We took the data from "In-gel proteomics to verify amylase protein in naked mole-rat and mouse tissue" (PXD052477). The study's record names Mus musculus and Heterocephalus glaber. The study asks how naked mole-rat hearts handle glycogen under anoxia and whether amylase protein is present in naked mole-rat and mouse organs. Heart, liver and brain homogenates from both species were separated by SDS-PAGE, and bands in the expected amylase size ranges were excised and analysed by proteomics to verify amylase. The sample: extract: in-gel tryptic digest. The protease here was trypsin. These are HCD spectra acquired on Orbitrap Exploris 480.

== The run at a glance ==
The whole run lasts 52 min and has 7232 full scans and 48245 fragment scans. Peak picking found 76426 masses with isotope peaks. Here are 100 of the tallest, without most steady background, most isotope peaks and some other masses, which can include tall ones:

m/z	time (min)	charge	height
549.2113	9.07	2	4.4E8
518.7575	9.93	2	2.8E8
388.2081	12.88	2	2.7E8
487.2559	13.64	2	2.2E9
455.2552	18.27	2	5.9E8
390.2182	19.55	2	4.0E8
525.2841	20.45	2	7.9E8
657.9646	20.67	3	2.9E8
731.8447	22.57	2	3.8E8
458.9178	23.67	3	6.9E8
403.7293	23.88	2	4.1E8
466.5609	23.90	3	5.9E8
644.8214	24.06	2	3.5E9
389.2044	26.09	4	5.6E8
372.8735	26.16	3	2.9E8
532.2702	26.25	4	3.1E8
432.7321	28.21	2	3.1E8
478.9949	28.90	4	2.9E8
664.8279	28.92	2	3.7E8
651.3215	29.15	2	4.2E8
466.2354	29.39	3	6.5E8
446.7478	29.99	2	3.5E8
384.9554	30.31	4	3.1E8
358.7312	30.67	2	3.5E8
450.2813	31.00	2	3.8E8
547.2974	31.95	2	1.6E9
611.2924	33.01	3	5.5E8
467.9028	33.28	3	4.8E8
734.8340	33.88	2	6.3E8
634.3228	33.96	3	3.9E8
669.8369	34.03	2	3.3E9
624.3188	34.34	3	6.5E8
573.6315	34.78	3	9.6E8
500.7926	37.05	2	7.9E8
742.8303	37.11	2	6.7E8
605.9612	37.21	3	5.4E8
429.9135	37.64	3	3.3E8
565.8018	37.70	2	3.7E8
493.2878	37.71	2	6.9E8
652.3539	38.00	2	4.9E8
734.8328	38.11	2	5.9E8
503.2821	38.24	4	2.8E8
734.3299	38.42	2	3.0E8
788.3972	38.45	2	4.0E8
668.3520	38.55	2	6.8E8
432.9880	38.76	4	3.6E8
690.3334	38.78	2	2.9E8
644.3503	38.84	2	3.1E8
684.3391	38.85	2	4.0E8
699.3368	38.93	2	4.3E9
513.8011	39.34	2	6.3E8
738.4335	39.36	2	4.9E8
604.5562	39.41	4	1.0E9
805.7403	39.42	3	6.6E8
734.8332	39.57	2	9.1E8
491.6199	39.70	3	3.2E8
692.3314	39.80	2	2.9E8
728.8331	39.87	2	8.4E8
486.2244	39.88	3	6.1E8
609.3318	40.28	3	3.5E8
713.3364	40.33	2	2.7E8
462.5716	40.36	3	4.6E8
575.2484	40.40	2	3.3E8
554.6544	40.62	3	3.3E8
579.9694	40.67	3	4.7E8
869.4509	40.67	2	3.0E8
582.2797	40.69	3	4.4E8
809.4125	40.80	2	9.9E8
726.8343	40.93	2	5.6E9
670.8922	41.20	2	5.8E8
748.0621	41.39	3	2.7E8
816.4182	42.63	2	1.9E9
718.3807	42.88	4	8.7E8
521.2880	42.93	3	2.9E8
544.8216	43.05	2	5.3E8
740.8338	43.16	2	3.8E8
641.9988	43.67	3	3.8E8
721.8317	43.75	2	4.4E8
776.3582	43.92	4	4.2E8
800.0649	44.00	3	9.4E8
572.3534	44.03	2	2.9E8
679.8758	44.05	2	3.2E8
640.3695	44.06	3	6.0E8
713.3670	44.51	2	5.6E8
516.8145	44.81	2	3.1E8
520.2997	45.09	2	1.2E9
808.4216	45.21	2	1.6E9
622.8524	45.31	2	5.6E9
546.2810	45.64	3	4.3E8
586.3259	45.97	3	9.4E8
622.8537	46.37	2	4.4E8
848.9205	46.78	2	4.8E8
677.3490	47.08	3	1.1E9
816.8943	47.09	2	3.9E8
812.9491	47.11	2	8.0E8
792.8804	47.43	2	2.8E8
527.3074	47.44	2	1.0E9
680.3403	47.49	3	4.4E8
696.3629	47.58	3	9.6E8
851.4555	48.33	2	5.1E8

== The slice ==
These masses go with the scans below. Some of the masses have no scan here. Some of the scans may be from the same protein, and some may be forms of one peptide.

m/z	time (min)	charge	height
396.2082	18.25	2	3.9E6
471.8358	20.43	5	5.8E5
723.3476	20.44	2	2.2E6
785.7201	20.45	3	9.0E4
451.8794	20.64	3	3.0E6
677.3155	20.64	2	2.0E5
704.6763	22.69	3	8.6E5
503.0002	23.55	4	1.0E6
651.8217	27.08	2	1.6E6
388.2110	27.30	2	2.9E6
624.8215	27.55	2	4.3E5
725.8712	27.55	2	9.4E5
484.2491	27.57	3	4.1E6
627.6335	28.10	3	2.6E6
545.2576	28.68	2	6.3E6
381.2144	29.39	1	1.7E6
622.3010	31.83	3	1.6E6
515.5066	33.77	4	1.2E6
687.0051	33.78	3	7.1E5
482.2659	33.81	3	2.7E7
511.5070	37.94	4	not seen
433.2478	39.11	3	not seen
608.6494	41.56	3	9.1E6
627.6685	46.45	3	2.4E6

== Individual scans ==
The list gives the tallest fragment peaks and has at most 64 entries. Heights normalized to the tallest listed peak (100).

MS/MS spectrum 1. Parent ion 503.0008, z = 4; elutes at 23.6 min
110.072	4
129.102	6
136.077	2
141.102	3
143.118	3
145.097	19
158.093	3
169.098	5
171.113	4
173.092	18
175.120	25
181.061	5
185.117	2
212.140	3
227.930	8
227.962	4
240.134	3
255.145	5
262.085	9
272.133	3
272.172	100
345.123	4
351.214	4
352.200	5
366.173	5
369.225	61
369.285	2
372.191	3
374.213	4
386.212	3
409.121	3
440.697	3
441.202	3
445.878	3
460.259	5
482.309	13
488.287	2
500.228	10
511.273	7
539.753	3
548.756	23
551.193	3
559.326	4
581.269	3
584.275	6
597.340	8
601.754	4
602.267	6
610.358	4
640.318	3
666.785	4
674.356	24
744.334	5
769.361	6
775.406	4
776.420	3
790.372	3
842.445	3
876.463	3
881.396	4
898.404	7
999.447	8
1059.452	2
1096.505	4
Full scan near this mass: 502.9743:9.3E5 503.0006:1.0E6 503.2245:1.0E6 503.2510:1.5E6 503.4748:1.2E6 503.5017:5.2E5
Match: KM(ox)LAVDPAAPTEEEHAQR
Assignment confidence: 99%
Runners-up: -
Interpreted peaks: {"175.120": "y1", "374.213": "y3", "511.273": "y4", "640.318": "y5", "769.361": "y6", "898.404": "y7", "999.447": "y8", "500.228": "y8(2+)", "1096.505": "y9", "548.756": "y9(2+)", "366.173": "y9(3+)", "584.275": "y10(2+)", "445.878": "y12(3+)", "460.259": "b4", "559.326": "b5", "674.356": "b6", "386.212": "b7(2+)", "842.445": "b8", "158.093": "y1-NH3", "440.697": "y7-H2O(2+)", "539.753": "y9-H2O(2+)", "212.140": "b2-CH4SO", "610.358": "b6-CH4SO", "240.134": "internal PAA", "110.072": "imm. H", "441.202": "y7-H2O(2+) iso1"}

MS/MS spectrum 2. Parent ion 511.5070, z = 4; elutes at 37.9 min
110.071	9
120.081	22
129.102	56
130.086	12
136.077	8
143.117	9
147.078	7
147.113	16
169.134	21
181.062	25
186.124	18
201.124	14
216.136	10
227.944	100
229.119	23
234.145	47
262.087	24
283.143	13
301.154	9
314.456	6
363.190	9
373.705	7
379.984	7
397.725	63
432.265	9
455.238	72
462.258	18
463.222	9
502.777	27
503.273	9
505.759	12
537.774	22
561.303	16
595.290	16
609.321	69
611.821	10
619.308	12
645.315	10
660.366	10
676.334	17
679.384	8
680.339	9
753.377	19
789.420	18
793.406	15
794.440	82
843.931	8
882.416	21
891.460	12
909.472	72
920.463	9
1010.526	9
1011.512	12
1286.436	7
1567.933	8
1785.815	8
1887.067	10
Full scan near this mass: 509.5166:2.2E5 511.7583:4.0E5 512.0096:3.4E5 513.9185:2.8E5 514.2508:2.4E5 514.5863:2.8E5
Match: NM(ox)PVSFEVIKESGPPHMK
Assignment confidence: 90%
Runners-up: -
Interpreted peaks: {"147.113": "y1", "609.321": "y5", "753.377": "y7", "882.416": "y8", "1010.526": "y9", "505.759": "y9(2+)", "793.406": "y14(2+)", "891.460": "y16(2+)", "262.087": "b2", "129.102": "y1-H2O", "130.086": "y1-NH3", "680.339": "b12-H2O(2+)", "463.222": "internal VSFE", "110.071": "imm. H", "120.081": "imm. F"}

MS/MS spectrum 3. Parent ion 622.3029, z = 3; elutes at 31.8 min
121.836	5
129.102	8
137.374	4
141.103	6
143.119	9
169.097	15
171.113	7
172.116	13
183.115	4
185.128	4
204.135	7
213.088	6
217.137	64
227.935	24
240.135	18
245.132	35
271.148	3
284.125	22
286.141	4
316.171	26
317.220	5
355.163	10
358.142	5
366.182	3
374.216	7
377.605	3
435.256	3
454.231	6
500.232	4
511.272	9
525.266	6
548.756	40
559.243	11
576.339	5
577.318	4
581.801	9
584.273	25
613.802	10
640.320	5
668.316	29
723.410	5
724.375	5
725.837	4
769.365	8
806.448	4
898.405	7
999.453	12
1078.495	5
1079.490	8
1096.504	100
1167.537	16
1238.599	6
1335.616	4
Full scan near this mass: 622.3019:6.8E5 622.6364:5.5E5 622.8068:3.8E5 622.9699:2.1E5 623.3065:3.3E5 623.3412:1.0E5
Compared with scan 1, this peptide measures about 144.09 Da lighter. Shared peaks include that scan's y5, y6, y7, y8, y8(2+), y9, y9(2+) and y10(2+). Moved by the same mass: that scan's b4 to 316.171 (b3 here).
Match: MLAVDPAAPTEEEHAQR
Assignment confidence: 99%
Runners-up: -
Interpreted peaks: {"374.216": "y3", "511.272": "y4", "640.320": "y5", "769.365": "y6", "898.405": "y7", "999.453": "y8", "500.232": "y8(2+)", "1096.504": "y9", "548.756": "y9(2+)", "1167.537": "y10", "584.273": "y10(2+)", "1238.599": "y11", "1335.616": "y12", "668.316": "y12(2+)", "725.837": "y13(2+)", "245.132": "b2", "316.171": "b3", "1078.495": "y9-H2O", "1079.490": "y9-NH3", "217.137": "a2", "141.103": "internal PA-CO", "143.119": "internal AV-CO", "169.097": "internal PA", "171.113": "internal AV", "185.128": "internal LA", "213.088": "internal DP", "240.135": "internal PAA", "284.125": "internal DPA", "286.141": "internal AVD", "355.163": "internal DPAA"}

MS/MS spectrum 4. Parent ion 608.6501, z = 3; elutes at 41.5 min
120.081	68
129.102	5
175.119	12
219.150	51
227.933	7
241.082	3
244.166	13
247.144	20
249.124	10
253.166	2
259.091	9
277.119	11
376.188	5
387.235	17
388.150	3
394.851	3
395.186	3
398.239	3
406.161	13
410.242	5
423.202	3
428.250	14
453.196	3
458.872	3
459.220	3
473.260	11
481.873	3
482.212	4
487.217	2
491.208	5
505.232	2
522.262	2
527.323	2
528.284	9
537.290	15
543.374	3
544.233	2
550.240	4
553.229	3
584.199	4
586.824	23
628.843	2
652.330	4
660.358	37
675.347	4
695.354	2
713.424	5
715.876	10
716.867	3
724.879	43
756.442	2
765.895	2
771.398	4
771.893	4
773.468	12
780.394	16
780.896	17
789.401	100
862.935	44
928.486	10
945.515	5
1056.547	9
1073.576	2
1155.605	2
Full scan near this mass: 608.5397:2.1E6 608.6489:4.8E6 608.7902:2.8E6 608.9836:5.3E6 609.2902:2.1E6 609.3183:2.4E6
Match: VFEEFVQGDTEVLRR
Assignment confidence: 99%
Runners-up: -
Interpreted peaks: {"175.119": "y1", "543.374": "y4", "773.468": "y6", "387.235": "y6(2+)", "945.515": "y8", "473.260": "y8(2+)", "1073.576": "y9", "537.290": "y9(2+)", "586.824": "y10(2+)", "660.358": "y11(2+)", "724.879": "y12(2+)", "789.401": "y13(2+)", "862.935": "y14(2+)", "247.144": "b2", "376.188": "b3", "505.232": "b4", "756.442": "y6-NH3", "928.486": "y8-NH3", "1056.547": "y9-NH3", "528.284": "y9-H2O(2+)", "1155.605": "y10-NH3", "715.876": "y12-H2O(2+)", "780.394": "y13-H2O(2+)", "487.217": "b4-H2O", "219.150": "a2", "241.082": "internal EE-H2O", "249.124": "internal FE-CO", "259.091": "internal EE", "277.119": "internal FE", "388.150": "internal FEE-H2O", "406.161": "internal FEE", "553.229": "internal FEEF", "120.081": "imm. F", "780.896": "y13-H2O(2+) iso1"}

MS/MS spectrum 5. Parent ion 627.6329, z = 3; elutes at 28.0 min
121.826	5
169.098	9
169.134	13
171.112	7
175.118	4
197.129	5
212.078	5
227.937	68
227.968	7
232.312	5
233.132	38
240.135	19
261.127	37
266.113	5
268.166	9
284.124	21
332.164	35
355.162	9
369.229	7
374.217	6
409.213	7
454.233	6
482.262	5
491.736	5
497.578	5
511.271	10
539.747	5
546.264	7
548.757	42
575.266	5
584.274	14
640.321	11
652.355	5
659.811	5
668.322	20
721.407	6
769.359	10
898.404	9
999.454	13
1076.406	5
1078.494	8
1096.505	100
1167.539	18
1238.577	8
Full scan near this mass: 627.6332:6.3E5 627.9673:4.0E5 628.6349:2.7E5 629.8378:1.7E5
Compared with scan 3, this peptide measures about 15.99 Da heavier. The peaks in common include scan 3's y7, y8, y9, y9(2+), y10, y10(2+), y11 and y12(2+). Moved by the same mass: scan 3's b2 to 261.127, b3 to 332.164.
Match: M(ox)LAVDPAAPTEEEHAQR
Assignment confidence: 99%
Runners-up: -
Interpreted peaks: {"175.118": "y1", "374.217": "y3", "511.271": "y4", "640.321": "y5", "769.359": "y6", "898.404": "y7", "999.454": "y8", "1096.505": "y9", "548.757": "y9(2+)", "1167.539": "y10", "584.274": "y10(2+)", "1238.577": "y11", "668.322": "y12(2+)", "261.127": "b2", "332.164": "b3", "546.264": "b5", "1078.494": "y9-H2O", "539.747": "y9-H2O(2+)", "575.266": "y10-H2O(2+)", "659.811": "y12-NH3(2+)", "197.129": "b2-CH4SO", "268.166": "b3-CH4SO", "482.262": "b5-CH4SO", "233.132": "a2", "169.098": "internal PA", "171.112": "internal AV", "240.135": "internal PAA", "284.124": "internal DPA", "355.162": "internal DPAA"}

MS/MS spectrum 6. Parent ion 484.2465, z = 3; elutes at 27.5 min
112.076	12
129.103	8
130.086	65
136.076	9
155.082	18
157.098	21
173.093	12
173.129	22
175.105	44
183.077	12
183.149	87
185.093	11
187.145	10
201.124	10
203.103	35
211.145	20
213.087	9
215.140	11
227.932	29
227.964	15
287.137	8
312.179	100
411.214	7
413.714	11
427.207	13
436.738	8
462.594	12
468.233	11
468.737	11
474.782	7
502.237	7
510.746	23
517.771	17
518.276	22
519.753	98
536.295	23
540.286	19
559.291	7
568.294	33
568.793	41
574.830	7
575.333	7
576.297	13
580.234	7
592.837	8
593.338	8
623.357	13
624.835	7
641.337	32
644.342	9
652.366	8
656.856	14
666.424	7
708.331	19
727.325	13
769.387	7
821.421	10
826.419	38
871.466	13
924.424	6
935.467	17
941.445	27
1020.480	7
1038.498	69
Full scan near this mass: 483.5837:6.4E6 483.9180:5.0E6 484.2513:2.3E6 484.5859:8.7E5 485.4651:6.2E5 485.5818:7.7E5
Match: TTPLPDGQTLDHR
Assignment confidence: 99%
Runners-up: -
Interpreted peaks: {"312.179": "y2", "427.207": "y3", "540.286": "y4", "641.337": "y5", "826.419": "y7", "413.714": "y7(2+)", "941.445": "y8", "1038.498": "y9", "519.753": "y9(2+)", "576.297": "y10(2+)", "203.103": "b2", "924.424": "y8-NH3", "1020.480": "y9-H2O", "510.746": "y9-H2O(2+)", "185.093": "b2-H2O", "175.105": "a2", "183.149": "internal PL-CO", "187.145": "internal TL-CO", "211.145": "internal PL", "213.087": "internal PD", "215.140": "internal TL", "287.137": "internal GQT"}

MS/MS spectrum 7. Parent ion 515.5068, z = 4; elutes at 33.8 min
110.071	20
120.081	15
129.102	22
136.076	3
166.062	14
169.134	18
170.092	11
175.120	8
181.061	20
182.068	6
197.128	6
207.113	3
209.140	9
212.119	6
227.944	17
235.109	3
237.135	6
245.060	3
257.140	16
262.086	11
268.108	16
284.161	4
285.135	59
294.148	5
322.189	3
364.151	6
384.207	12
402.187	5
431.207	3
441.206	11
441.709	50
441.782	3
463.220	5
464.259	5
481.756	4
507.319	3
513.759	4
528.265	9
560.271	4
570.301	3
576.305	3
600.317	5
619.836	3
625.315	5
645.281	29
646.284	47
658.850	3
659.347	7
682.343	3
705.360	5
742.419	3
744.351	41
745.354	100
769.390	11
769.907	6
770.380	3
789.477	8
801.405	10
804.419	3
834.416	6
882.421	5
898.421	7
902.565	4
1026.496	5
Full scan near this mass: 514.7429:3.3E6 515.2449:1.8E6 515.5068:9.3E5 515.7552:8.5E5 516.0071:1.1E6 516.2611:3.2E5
Relative to scan 2, this peptide measures about 16.00 Da heavier. The peaks in common include scan 2's b2. Shifted by that mass, divided by the ion's charge: that scan's y5 to 625.315, y8 to 898.421, y9(2+) to 513.759, y14(2+) to 801.405.
Match: NM(ox)PVSFEVIKESGPPHM(ox)K
Assignment confidence: 90%
Runners-up: -
Interpreted peaks: {"294.148": "y2", "431.207": "y3", "528.265": "y4", "625.315": "y5", "682.343": "y6", "898.421": "y8", "1026.496": "y9", "513.759": "y9(2+)", "570.301": "y10(2+)", "619.836": "y11(2+)", "801.405": "y14(2+)", "262.086": "b2", "129.102": "y1-H2O", "834.416": "y8-CH4SO", "481.756": "y9-CH4SO(2+)", "245.060": "b2-NH3", "110.071": "imm. H", "120.081": "imm. F"}

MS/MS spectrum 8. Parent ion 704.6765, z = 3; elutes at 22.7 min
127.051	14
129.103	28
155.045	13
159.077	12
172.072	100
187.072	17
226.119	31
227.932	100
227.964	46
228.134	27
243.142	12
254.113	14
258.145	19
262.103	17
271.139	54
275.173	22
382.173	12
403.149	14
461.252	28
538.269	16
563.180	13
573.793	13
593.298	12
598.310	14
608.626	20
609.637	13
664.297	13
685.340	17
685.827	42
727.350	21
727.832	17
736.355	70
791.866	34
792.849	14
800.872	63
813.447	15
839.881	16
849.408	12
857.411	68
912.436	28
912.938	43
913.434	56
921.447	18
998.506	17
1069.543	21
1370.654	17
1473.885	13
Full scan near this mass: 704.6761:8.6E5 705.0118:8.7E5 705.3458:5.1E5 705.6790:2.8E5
Match: GNVQLETGEDAGQKSHWQK
Assignment confidence: 99%
Runners-up: -
Interpreted peaks: {"275.173": "y2", "461.252": "y3", "598.310": "y4", "685.340": "y5", "813.447": "y6", "998.506": "y8", "1069.543": "y9", "1370.654": "y12", "685.827": "y12(2+)", "736.355": "y13(2+)", "800.872": "y14(2+)", "857.411": "y15(2+)", "921.447": "y16(2+)", "172.072": "b2", "271.139": "b3", "129.103": "y1-H2O", "258.145": "y2-NH3", "727.350": "y13-H2O(2+)", "727.832": "y13-NH3(2+)", "791.866": "y14-H2O(2+)", "912.436": "y16-H2O(2+)", "912.938": "y16-NH3(2+)", "155.045": "b2-NH3", "254.113": "b3-NH3", "382.173": "b4-NH3", "243.142": "a3", "159.077": "internal TG", "187.072": "internal GE", "228.134": "internal VQ", "403.149": "internal TGED", "913.434": "y16-NH3(2+) iso1"}

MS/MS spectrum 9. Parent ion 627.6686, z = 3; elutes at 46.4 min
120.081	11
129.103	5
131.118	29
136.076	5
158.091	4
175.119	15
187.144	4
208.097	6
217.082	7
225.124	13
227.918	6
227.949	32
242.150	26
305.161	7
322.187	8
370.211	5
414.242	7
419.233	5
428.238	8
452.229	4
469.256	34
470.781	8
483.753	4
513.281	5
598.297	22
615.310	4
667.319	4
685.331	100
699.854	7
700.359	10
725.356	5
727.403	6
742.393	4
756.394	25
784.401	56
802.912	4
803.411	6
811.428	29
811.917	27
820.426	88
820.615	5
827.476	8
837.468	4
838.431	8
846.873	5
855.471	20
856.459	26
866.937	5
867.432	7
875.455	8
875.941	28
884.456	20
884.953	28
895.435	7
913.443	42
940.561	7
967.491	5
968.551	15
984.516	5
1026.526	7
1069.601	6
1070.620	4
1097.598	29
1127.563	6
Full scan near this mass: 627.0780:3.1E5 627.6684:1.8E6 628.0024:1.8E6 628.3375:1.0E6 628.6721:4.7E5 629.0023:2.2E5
Match: LQQIRDTLEVSEFFR
Assignment confidence: 99%
Runners-up: -
Interpreted peaks: {"175.119": "y1", "322.187": "y2", "469.256": "y3", "598.297": "y4", "685.331": "y5", "784.401": "y6", "913.443": "y7", "1026.526": "y8", "699.854": "y11(2+)", "756.394": "y12(2+)", "820.426": "y13(2+)", "884.456": "y14(2+)", "242.150": "b2", "370.211": "b3", "855.471": "b7", "428.238": "b7(2+)", "968.551": "b8", "1097.598": "b9", "158.091": "y1-NH3", "305.161": "y2-NH3", "452.229": "y3-NH3", "667.319": "y5-H2O", "895.435": "y7-H2O", "811.428": "y13-H2O(2+)", "811.917": "y13-NH3(2+)", "875.455": "y14-H2O(2+)", "875.941": "y14-NH3(2+)", "225.124": "b2-NH3", "419.233": "b7-H2O(2+)", "827.476": "a7", "940.561": "a8", "1069.601": "a9", "217.082": "internal DT", "513.281": "internal QIRD", "120.081": "imm. F", "700.359": "y11(2+) iso1", "884.953": "y14(2+) iso1"}

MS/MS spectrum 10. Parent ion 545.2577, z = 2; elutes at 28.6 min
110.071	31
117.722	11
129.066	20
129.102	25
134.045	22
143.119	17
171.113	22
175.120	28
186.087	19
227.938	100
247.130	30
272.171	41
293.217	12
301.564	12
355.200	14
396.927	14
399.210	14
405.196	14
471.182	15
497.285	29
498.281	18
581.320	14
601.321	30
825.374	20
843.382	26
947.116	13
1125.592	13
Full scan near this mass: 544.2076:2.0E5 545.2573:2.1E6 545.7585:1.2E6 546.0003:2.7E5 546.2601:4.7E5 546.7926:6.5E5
Match: unassigned

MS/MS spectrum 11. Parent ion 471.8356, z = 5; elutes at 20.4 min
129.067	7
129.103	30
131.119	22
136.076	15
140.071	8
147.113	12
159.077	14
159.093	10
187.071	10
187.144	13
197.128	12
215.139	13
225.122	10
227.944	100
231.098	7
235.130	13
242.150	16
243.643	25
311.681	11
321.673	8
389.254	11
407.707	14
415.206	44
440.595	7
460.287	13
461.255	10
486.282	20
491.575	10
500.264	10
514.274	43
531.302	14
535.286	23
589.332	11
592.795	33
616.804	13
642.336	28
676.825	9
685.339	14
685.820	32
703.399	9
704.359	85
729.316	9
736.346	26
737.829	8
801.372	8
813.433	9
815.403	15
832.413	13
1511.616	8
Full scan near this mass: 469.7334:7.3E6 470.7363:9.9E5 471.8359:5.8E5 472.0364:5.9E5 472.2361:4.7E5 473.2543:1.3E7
Relative to scan 8, this peptide measures about 243.13 Da heavier. The peaks in common include scan 8's y3, y5, y6, y12(2+) and y13(2+). Shifted by that mass: that scan's b2 to 415.206 (b4 here), b3 to 514.274 (b5 here).
Match: SRGNVQLETGEDAGQKSHWQK
Assignment confidence: 99%
Runners-up: -
Interpreted peaks: {"147.113": "y1", "461.255": "y3", "685.339": "y5", "813.433": "y6", "535.286": "y9(2+)", "592.795": "y10(2+)", "685.820": "y12(2+)", "736.346": "y13(2+)", "415.206": "b4", "514.274": "b5", "642.336": "b6", "321.673": "b6(2+)", "129.103": "y1-H2O", "676.825": "y12-H2O(2+)", "486.282": "a5", "159.093": "imm. W"}

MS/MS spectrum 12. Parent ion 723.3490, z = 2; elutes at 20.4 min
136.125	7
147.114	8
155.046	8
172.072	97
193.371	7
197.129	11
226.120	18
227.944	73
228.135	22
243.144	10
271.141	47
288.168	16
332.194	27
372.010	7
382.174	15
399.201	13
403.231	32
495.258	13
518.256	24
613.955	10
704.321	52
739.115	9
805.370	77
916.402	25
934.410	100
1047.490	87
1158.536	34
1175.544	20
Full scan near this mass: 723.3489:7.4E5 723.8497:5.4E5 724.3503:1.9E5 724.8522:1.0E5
Relative to scan 8, the neutral mass is about 666.32 Da lighter. Shared peaks include that scan's b2 and b3. Shifted by that mass: scan 8's y12 to 704.321 (y7 here).
Match: GNVQLETGEDAGQK
Assignment confidence: 99%
Runners-up: -
Interpreted peaks: {"147.114": "y1", "332.194": "y3", "403.231": "y4", "518.256": "y5", "704.321": "y7", "805.370": "y8", "934.410": "y9", "1047.490": "y10", "1175.544": "y11", "172.072": "b2", "271.141": "b3", "399.201": "b4", "916.402": "y9-H2O", "1158.536": "y11-NH3", "155.046": "b2-NH3", "382.174": "b4-NH3", "495.258": "b5-NH3", "243.144": "a3", "228.135": "internal VQ"}

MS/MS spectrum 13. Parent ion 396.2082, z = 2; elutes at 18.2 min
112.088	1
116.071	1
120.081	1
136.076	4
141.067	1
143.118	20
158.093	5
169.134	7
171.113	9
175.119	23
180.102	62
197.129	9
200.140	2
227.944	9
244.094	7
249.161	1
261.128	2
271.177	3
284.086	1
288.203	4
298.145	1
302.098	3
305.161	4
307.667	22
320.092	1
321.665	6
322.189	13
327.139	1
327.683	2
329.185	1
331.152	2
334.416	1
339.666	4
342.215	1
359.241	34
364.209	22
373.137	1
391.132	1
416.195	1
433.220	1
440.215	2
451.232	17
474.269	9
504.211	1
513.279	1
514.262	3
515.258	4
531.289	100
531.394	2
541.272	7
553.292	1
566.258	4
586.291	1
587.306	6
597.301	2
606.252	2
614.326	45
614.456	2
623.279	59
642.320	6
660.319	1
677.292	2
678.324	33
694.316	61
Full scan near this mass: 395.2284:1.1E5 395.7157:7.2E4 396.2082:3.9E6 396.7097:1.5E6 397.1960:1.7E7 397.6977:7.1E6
Match: LM(ox)GDALR
Assignment confidence: 99%
Runners-up: -
Interpreted peaks: {"175.119": "y1", "288.203": "y2", "359.241": "y3", "474.269": "y4", "531.289": "y5", "678.324": "y6", "339.666": "y6(2+)", "261.128": "b2", "504.211": "b5", "158.093": "y1-NH3", "271.177": "y2-NH3", "342.215": "y3-NH3", "513.279": "y5-H2O", "514.262": "y5-NH3", "614.326": "y6-CH4SO", "660.319": "y6-H2O", "307.667": "y6-CH4SO(2+)", "331.152": "y6-NH3(2+)", "197.129": "b2-CH4SO", "440.215": "b5-CH4SO", "364.209": "prec-CH4SO(2+)", "244.094": "internal GDA", "320.092": "internal M(ox)GD", "391.132": "internal M(ox)GDA", "112.088": "imm. R-NH3"}

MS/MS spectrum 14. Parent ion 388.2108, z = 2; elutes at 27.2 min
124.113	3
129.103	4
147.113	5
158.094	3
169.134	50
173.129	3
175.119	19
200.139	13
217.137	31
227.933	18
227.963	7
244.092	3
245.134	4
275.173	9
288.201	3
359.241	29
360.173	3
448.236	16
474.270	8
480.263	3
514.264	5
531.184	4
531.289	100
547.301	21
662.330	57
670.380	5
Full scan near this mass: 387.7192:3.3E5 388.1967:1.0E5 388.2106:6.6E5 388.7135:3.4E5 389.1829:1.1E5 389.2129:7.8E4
Against scan 13, this peptide measures about 15.99 Da lighter. Recurring here: scan 13's y1, y2, y3, y4 and y5. Moved by the same mass: scan 13's b2 to 245.134, y6 to 662.330.
Match: LMGDALR
Assignment confidence: 99%
Runners-up: -
Interpreted peaks: {"175.119": "y1", "288.201": "y2", "359.241": "y3", "474.270": "y4", "531.289": "y5", "662.330": "y6", "245.134": "b2", "158.094": "y1-NH3", "514.264": "y5-NH3", "217.137": "a2", "244.092": "internal GDA"}

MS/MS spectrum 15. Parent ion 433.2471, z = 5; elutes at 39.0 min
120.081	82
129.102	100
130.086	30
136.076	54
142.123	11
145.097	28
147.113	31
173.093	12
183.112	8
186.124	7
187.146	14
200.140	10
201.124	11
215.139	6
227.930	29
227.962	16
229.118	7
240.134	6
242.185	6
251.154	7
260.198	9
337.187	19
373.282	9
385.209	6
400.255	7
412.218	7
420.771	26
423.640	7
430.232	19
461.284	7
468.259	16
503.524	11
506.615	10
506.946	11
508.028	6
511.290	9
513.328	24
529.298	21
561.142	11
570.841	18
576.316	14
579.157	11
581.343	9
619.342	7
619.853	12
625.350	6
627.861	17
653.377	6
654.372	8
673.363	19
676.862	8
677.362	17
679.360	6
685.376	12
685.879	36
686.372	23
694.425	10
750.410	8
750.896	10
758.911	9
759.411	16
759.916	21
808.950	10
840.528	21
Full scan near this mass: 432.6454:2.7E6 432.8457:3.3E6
Match: unknown

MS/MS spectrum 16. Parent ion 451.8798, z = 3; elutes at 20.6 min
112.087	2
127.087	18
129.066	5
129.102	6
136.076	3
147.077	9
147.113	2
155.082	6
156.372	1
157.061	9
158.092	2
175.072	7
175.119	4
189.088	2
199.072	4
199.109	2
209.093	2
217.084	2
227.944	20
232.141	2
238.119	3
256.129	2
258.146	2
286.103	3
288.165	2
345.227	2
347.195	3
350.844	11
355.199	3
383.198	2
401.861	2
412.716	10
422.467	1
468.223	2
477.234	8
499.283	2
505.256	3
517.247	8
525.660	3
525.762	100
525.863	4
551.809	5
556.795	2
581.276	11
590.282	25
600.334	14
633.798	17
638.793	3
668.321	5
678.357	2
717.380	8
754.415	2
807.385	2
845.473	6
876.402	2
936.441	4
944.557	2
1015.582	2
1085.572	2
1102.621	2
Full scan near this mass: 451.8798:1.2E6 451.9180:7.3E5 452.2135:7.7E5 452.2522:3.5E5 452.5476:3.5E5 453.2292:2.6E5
Match: SSEPERYC(cam)LGR
Assignment confidence: 99%
Runners-up: -
Interpreted peaks: {"175.119": "y1", "232.141": "y2", "345.227": "y3", "505.256": "y4", "668.321": "y5", "412.716": "y6(2+)", "477.234": "y7(2+)", "525.762": "y8(2+)", "350.844": "y8(3+)", "590.282": "y9(2+)", "633.798": "y10(2+)", "175.072": "b2", "158.092": "y1-NH3", "807.385": "y6-NH3", "936.441": "y7-NH3", "468.223": "y7-H2O(2+)", "517.247": "y8-NH3(2+)", "581.276": "y9-H2O(2+)", "157.061": "b2-H2O", "286.103": "b3-H2O", "147.077": "a2", "112.087": "imm. R-NH3", "136.076": "imm. Y"}

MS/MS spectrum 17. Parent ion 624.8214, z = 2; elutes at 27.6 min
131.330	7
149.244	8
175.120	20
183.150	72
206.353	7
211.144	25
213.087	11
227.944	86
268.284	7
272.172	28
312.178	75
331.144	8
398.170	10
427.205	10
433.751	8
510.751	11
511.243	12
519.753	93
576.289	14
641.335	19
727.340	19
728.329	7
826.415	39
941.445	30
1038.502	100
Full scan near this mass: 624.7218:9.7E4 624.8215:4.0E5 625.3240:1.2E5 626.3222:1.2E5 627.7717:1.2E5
Relative to scan 6, this peptide measures about 202.09 Da lighter. The two peak together, so the shorter may have broken off the longer in the ion source. The peaks in common include that scan's y2, y3, y5, y7, y8, y9, y9(2+) and y10(2+).
Match: PLPDGQTLDHR
Assignment confidence: 99%
Runners-up: -
Interpreted peaks: {"175.120": "y1", "312.178": "y2", "427.205": "y3", "641.335": "y5", "826.415": "y7", "941.445": "y8", "1038.502": "y9", "519.753": "y9(2+)", "576.289": "y10(2+)", "211.144": "b2", "510.751": "y9-H2O(2+)", "511.243": "y9-NH3(2+)", "183.150": "a2", "213.087": "internal PD", "398.170": "internal PDGQ"}

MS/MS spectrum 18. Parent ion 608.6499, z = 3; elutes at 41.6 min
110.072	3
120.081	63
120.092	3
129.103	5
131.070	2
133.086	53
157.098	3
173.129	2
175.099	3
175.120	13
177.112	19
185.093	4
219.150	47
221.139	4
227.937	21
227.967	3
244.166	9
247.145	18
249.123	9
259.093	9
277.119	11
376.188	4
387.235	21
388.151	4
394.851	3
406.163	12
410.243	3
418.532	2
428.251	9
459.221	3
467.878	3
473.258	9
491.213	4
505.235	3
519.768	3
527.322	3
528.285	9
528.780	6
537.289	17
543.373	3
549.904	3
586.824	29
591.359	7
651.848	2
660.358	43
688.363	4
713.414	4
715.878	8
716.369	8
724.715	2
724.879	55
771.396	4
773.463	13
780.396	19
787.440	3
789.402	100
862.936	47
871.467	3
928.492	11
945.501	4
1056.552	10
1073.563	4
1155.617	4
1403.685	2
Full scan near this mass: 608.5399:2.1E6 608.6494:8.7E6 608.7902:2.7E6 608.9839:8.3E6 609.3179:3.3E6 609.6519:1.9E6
Same precursor as scan 4 and at about the same time. Recurring here: scan 4's y8(2+), y9, y9(2+), y10(2+), y11(2+), y12(2+), y13(2+) and y14(2+).
Match: VFEEFVQGDTEVLRR
Assignment confidence: 99%
Runners-up: -
Interpreted peaks: {"175.120": "y1", "543.373": "y4", "773.463": "y6", "387.235": "y6(2+)", "473.258": "y8(2+)", "1073.563": "y9", "537.289": "y9(2+)", "586.824": "y10(2+)", "660.358": "y11(2+)", "724.879": "y12(2+)", "789.402": "y13(2+)", "862.936": "y14(2+)", "247.145": "b2", "376.188": "b3", "505.235": "b4", "871.467": "y7-NH3", "928.492": "y8-NH3", "1056.552": "y9-NH3", "528.285": "y9-H2O(2+)", "528.780": "y9-NH3(2+)", "1155.617": "y10-NH3", "651.848": "y11-NH3(2+)", "715.878": "y12-H2O(2+)", "716.369": "y12-NH3(2+)", "780.396": "y13-H2O(2+)", "219.150": "a2", "249.123": "internal FE-CO", "259.093": "internal EE", "277.119": "internal FE", "388.151": "internal FEE-H2O", "406.163": "internal FEE", "120.081": "imm. F"}

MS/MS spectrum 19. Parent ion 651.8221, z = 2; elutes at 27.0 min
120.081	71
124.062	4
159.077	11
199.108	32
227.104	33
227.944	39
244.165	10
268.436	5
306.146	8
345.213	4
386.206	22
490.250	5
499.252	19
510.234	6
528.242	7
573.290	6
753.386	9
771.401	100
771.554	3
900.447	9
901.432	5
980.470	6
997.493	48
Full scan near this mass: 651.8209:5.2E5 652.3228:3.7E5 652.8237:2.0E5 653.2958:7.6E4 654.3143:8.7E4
Match: TGFPEPTNNTPK
Assignment confidence: 99%
Runners-up: -
Interpreted peaks: {"244.165": "y2", "345.213": "y3", "573.290": "y5", "771.401": "y7", "386.206": "y7(2+)", "900.447": "y8", "997.493": "y9", "499.252": "y9(2+)", "159.077": "b2", "306.146": "b3", "753.386": "y7-H2O", "980.470": "y9-NH3", "490.250": "y9-H2O(2+)", "199.108": "internal PT", "227.104": "internal PE", "528.242": "internal PTNNT", "120.081": "imm. F"}

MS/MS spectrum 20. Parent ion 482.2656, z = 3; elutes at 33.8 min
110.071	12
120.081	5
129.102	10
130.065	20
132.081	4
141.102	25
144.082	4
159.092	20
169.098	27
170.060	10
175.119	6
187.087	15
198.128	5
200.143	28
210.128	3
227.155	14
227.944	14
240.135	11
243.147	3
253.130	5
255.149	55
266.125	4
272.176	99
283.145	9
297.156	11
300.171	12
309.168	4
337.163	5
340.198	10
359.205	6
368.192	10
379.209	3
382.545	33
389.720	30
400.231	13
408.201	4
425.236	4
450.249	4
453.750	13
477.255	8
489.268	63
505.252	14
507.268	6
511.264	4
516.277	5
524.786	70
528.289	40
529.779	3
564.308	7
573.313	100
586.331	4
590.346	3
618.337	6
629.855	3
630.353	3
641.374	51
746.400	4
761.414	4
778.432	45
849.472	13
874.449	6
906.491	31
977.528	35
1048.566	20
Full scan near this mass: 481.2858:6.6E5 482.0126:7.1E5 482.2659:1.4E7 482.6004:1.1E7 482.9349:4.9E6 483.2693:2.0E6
Match: WLPAAGAHLQQPR
Assignment confidence: 99%
Runners-up: -
Interpreted peaks: {"175.119": "y1", "272.176": "y2", "400.231": "y3", "528.289": "y4", "641.374": "y5", "778.432": "y6", "389.720": "y6(2+)", "849.472": "y7", "425.236": "y7(2+)", "906.491": "y8", "453.750": "y8(2+)", "977.528": "y9", "489.268": "y9(2+)", "1048.566": "y10", "524.786": "y10(2+)", "573.313": "y11(2+)", "382.545": "y11(3+)", "629.855": "y12(2+)", "300.171": "b2", "511.264": "y4-NH3", "516.277": "y10-NH3(2+)", "379.209": "b3-H2O", "450.249": "b4-H2O", "141.102": "internal PA-CO", "169.098": "internal PA", "240.135": "internal PAA", "266.125": "internal GAH", "297.156": "internal PAAG", "337.163": "internal AGAH", "368.192": "internal PAAGA", "505.252": "internal PAAGAH", "507.268": "internal HLQQ", "110.071": "imm. H", "159.092": "imm. W", "630.353": "y12(2+) iso1"}

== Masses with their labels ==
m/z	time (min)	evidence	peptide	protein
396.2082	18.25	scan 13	LM(ox)GDALR	Itpka
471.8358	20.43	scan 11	SRGNVQLETGEDAGQKSHWQK	Itpka
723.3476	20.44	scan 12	GNVQLETGEDAGQK	Itpka
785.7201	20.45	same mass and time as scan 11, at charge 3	SRGNVQLETGEDAGQKSHWQK	Itpka
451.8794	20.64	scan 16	SSEPERYC(cam)LGR	Itpka
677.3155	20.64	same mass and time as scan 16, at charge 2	SSEPERYC(cam)LGR	Itpka
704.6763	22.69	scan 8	GNVQLETGEDAGQKSHWQK	Itpka
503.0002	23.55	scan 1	KM(ox)LAVDPAAPTEEEHAQR	Itpka
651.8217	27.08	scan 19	TGFPEPTNNTPK	STAU2
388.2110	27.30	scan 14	LMGDALR	Itpka
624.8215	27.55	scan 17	PLPDGQTLDHR	Itpka
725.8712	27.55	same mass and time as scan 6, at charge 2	TTPLPDGQTLDHR	Itpka
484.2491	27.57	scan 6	TTPLPDGQTLDHR	Itpka
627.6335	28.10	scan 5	M(ox)LAVDPAAPTEEEHAQR	Itpka
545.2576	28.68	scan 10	unknown	-
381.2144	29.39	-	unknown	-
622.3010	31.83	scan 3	MLAVDPAAPTEEEHAQR	Itpka
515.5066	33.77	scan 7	NM(ox)PVSFEVIKESGPPHM(ox)K	STAU2
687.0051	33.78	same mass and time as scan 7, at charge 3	NM(ox)PVSFEVIKESGPPHM(ox)K	STAU2
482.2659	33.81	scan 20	WLPAAGAHLQQPR	Itpka
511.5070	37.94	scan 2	NM(ox)PVSFEVIKESGPPHMK	STAU2
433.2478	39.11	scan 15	unknown	-
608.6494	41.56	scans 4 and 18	VFEEFVQGDTEVLRR	Itpka
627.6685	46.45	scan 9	LQQIRDTLEVSEFFR	Itpka

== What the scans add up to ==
- Scans 1, 3, 4, 5, 6, 8, 9, 11, 12, 13, 14, 16, 17, 18 and 20: 12 peptides of Kinase (Itpka, A0AAX6PYB8, Heterocephalus glaber). These scans cover residues 105-117, 148-168, 210-227, 290-307, 357-371, 376-390 and 419-431 of its 460 residues.
- Scans 2, 7 and 19: 2 peptides of Double-stranded RNA-binding protein Staufen homolog 2 (STAU2, A0A0P6JTP0, Heterocephalus glaber). These scans cover residues 220-237 and 399-410 of its 570 residues.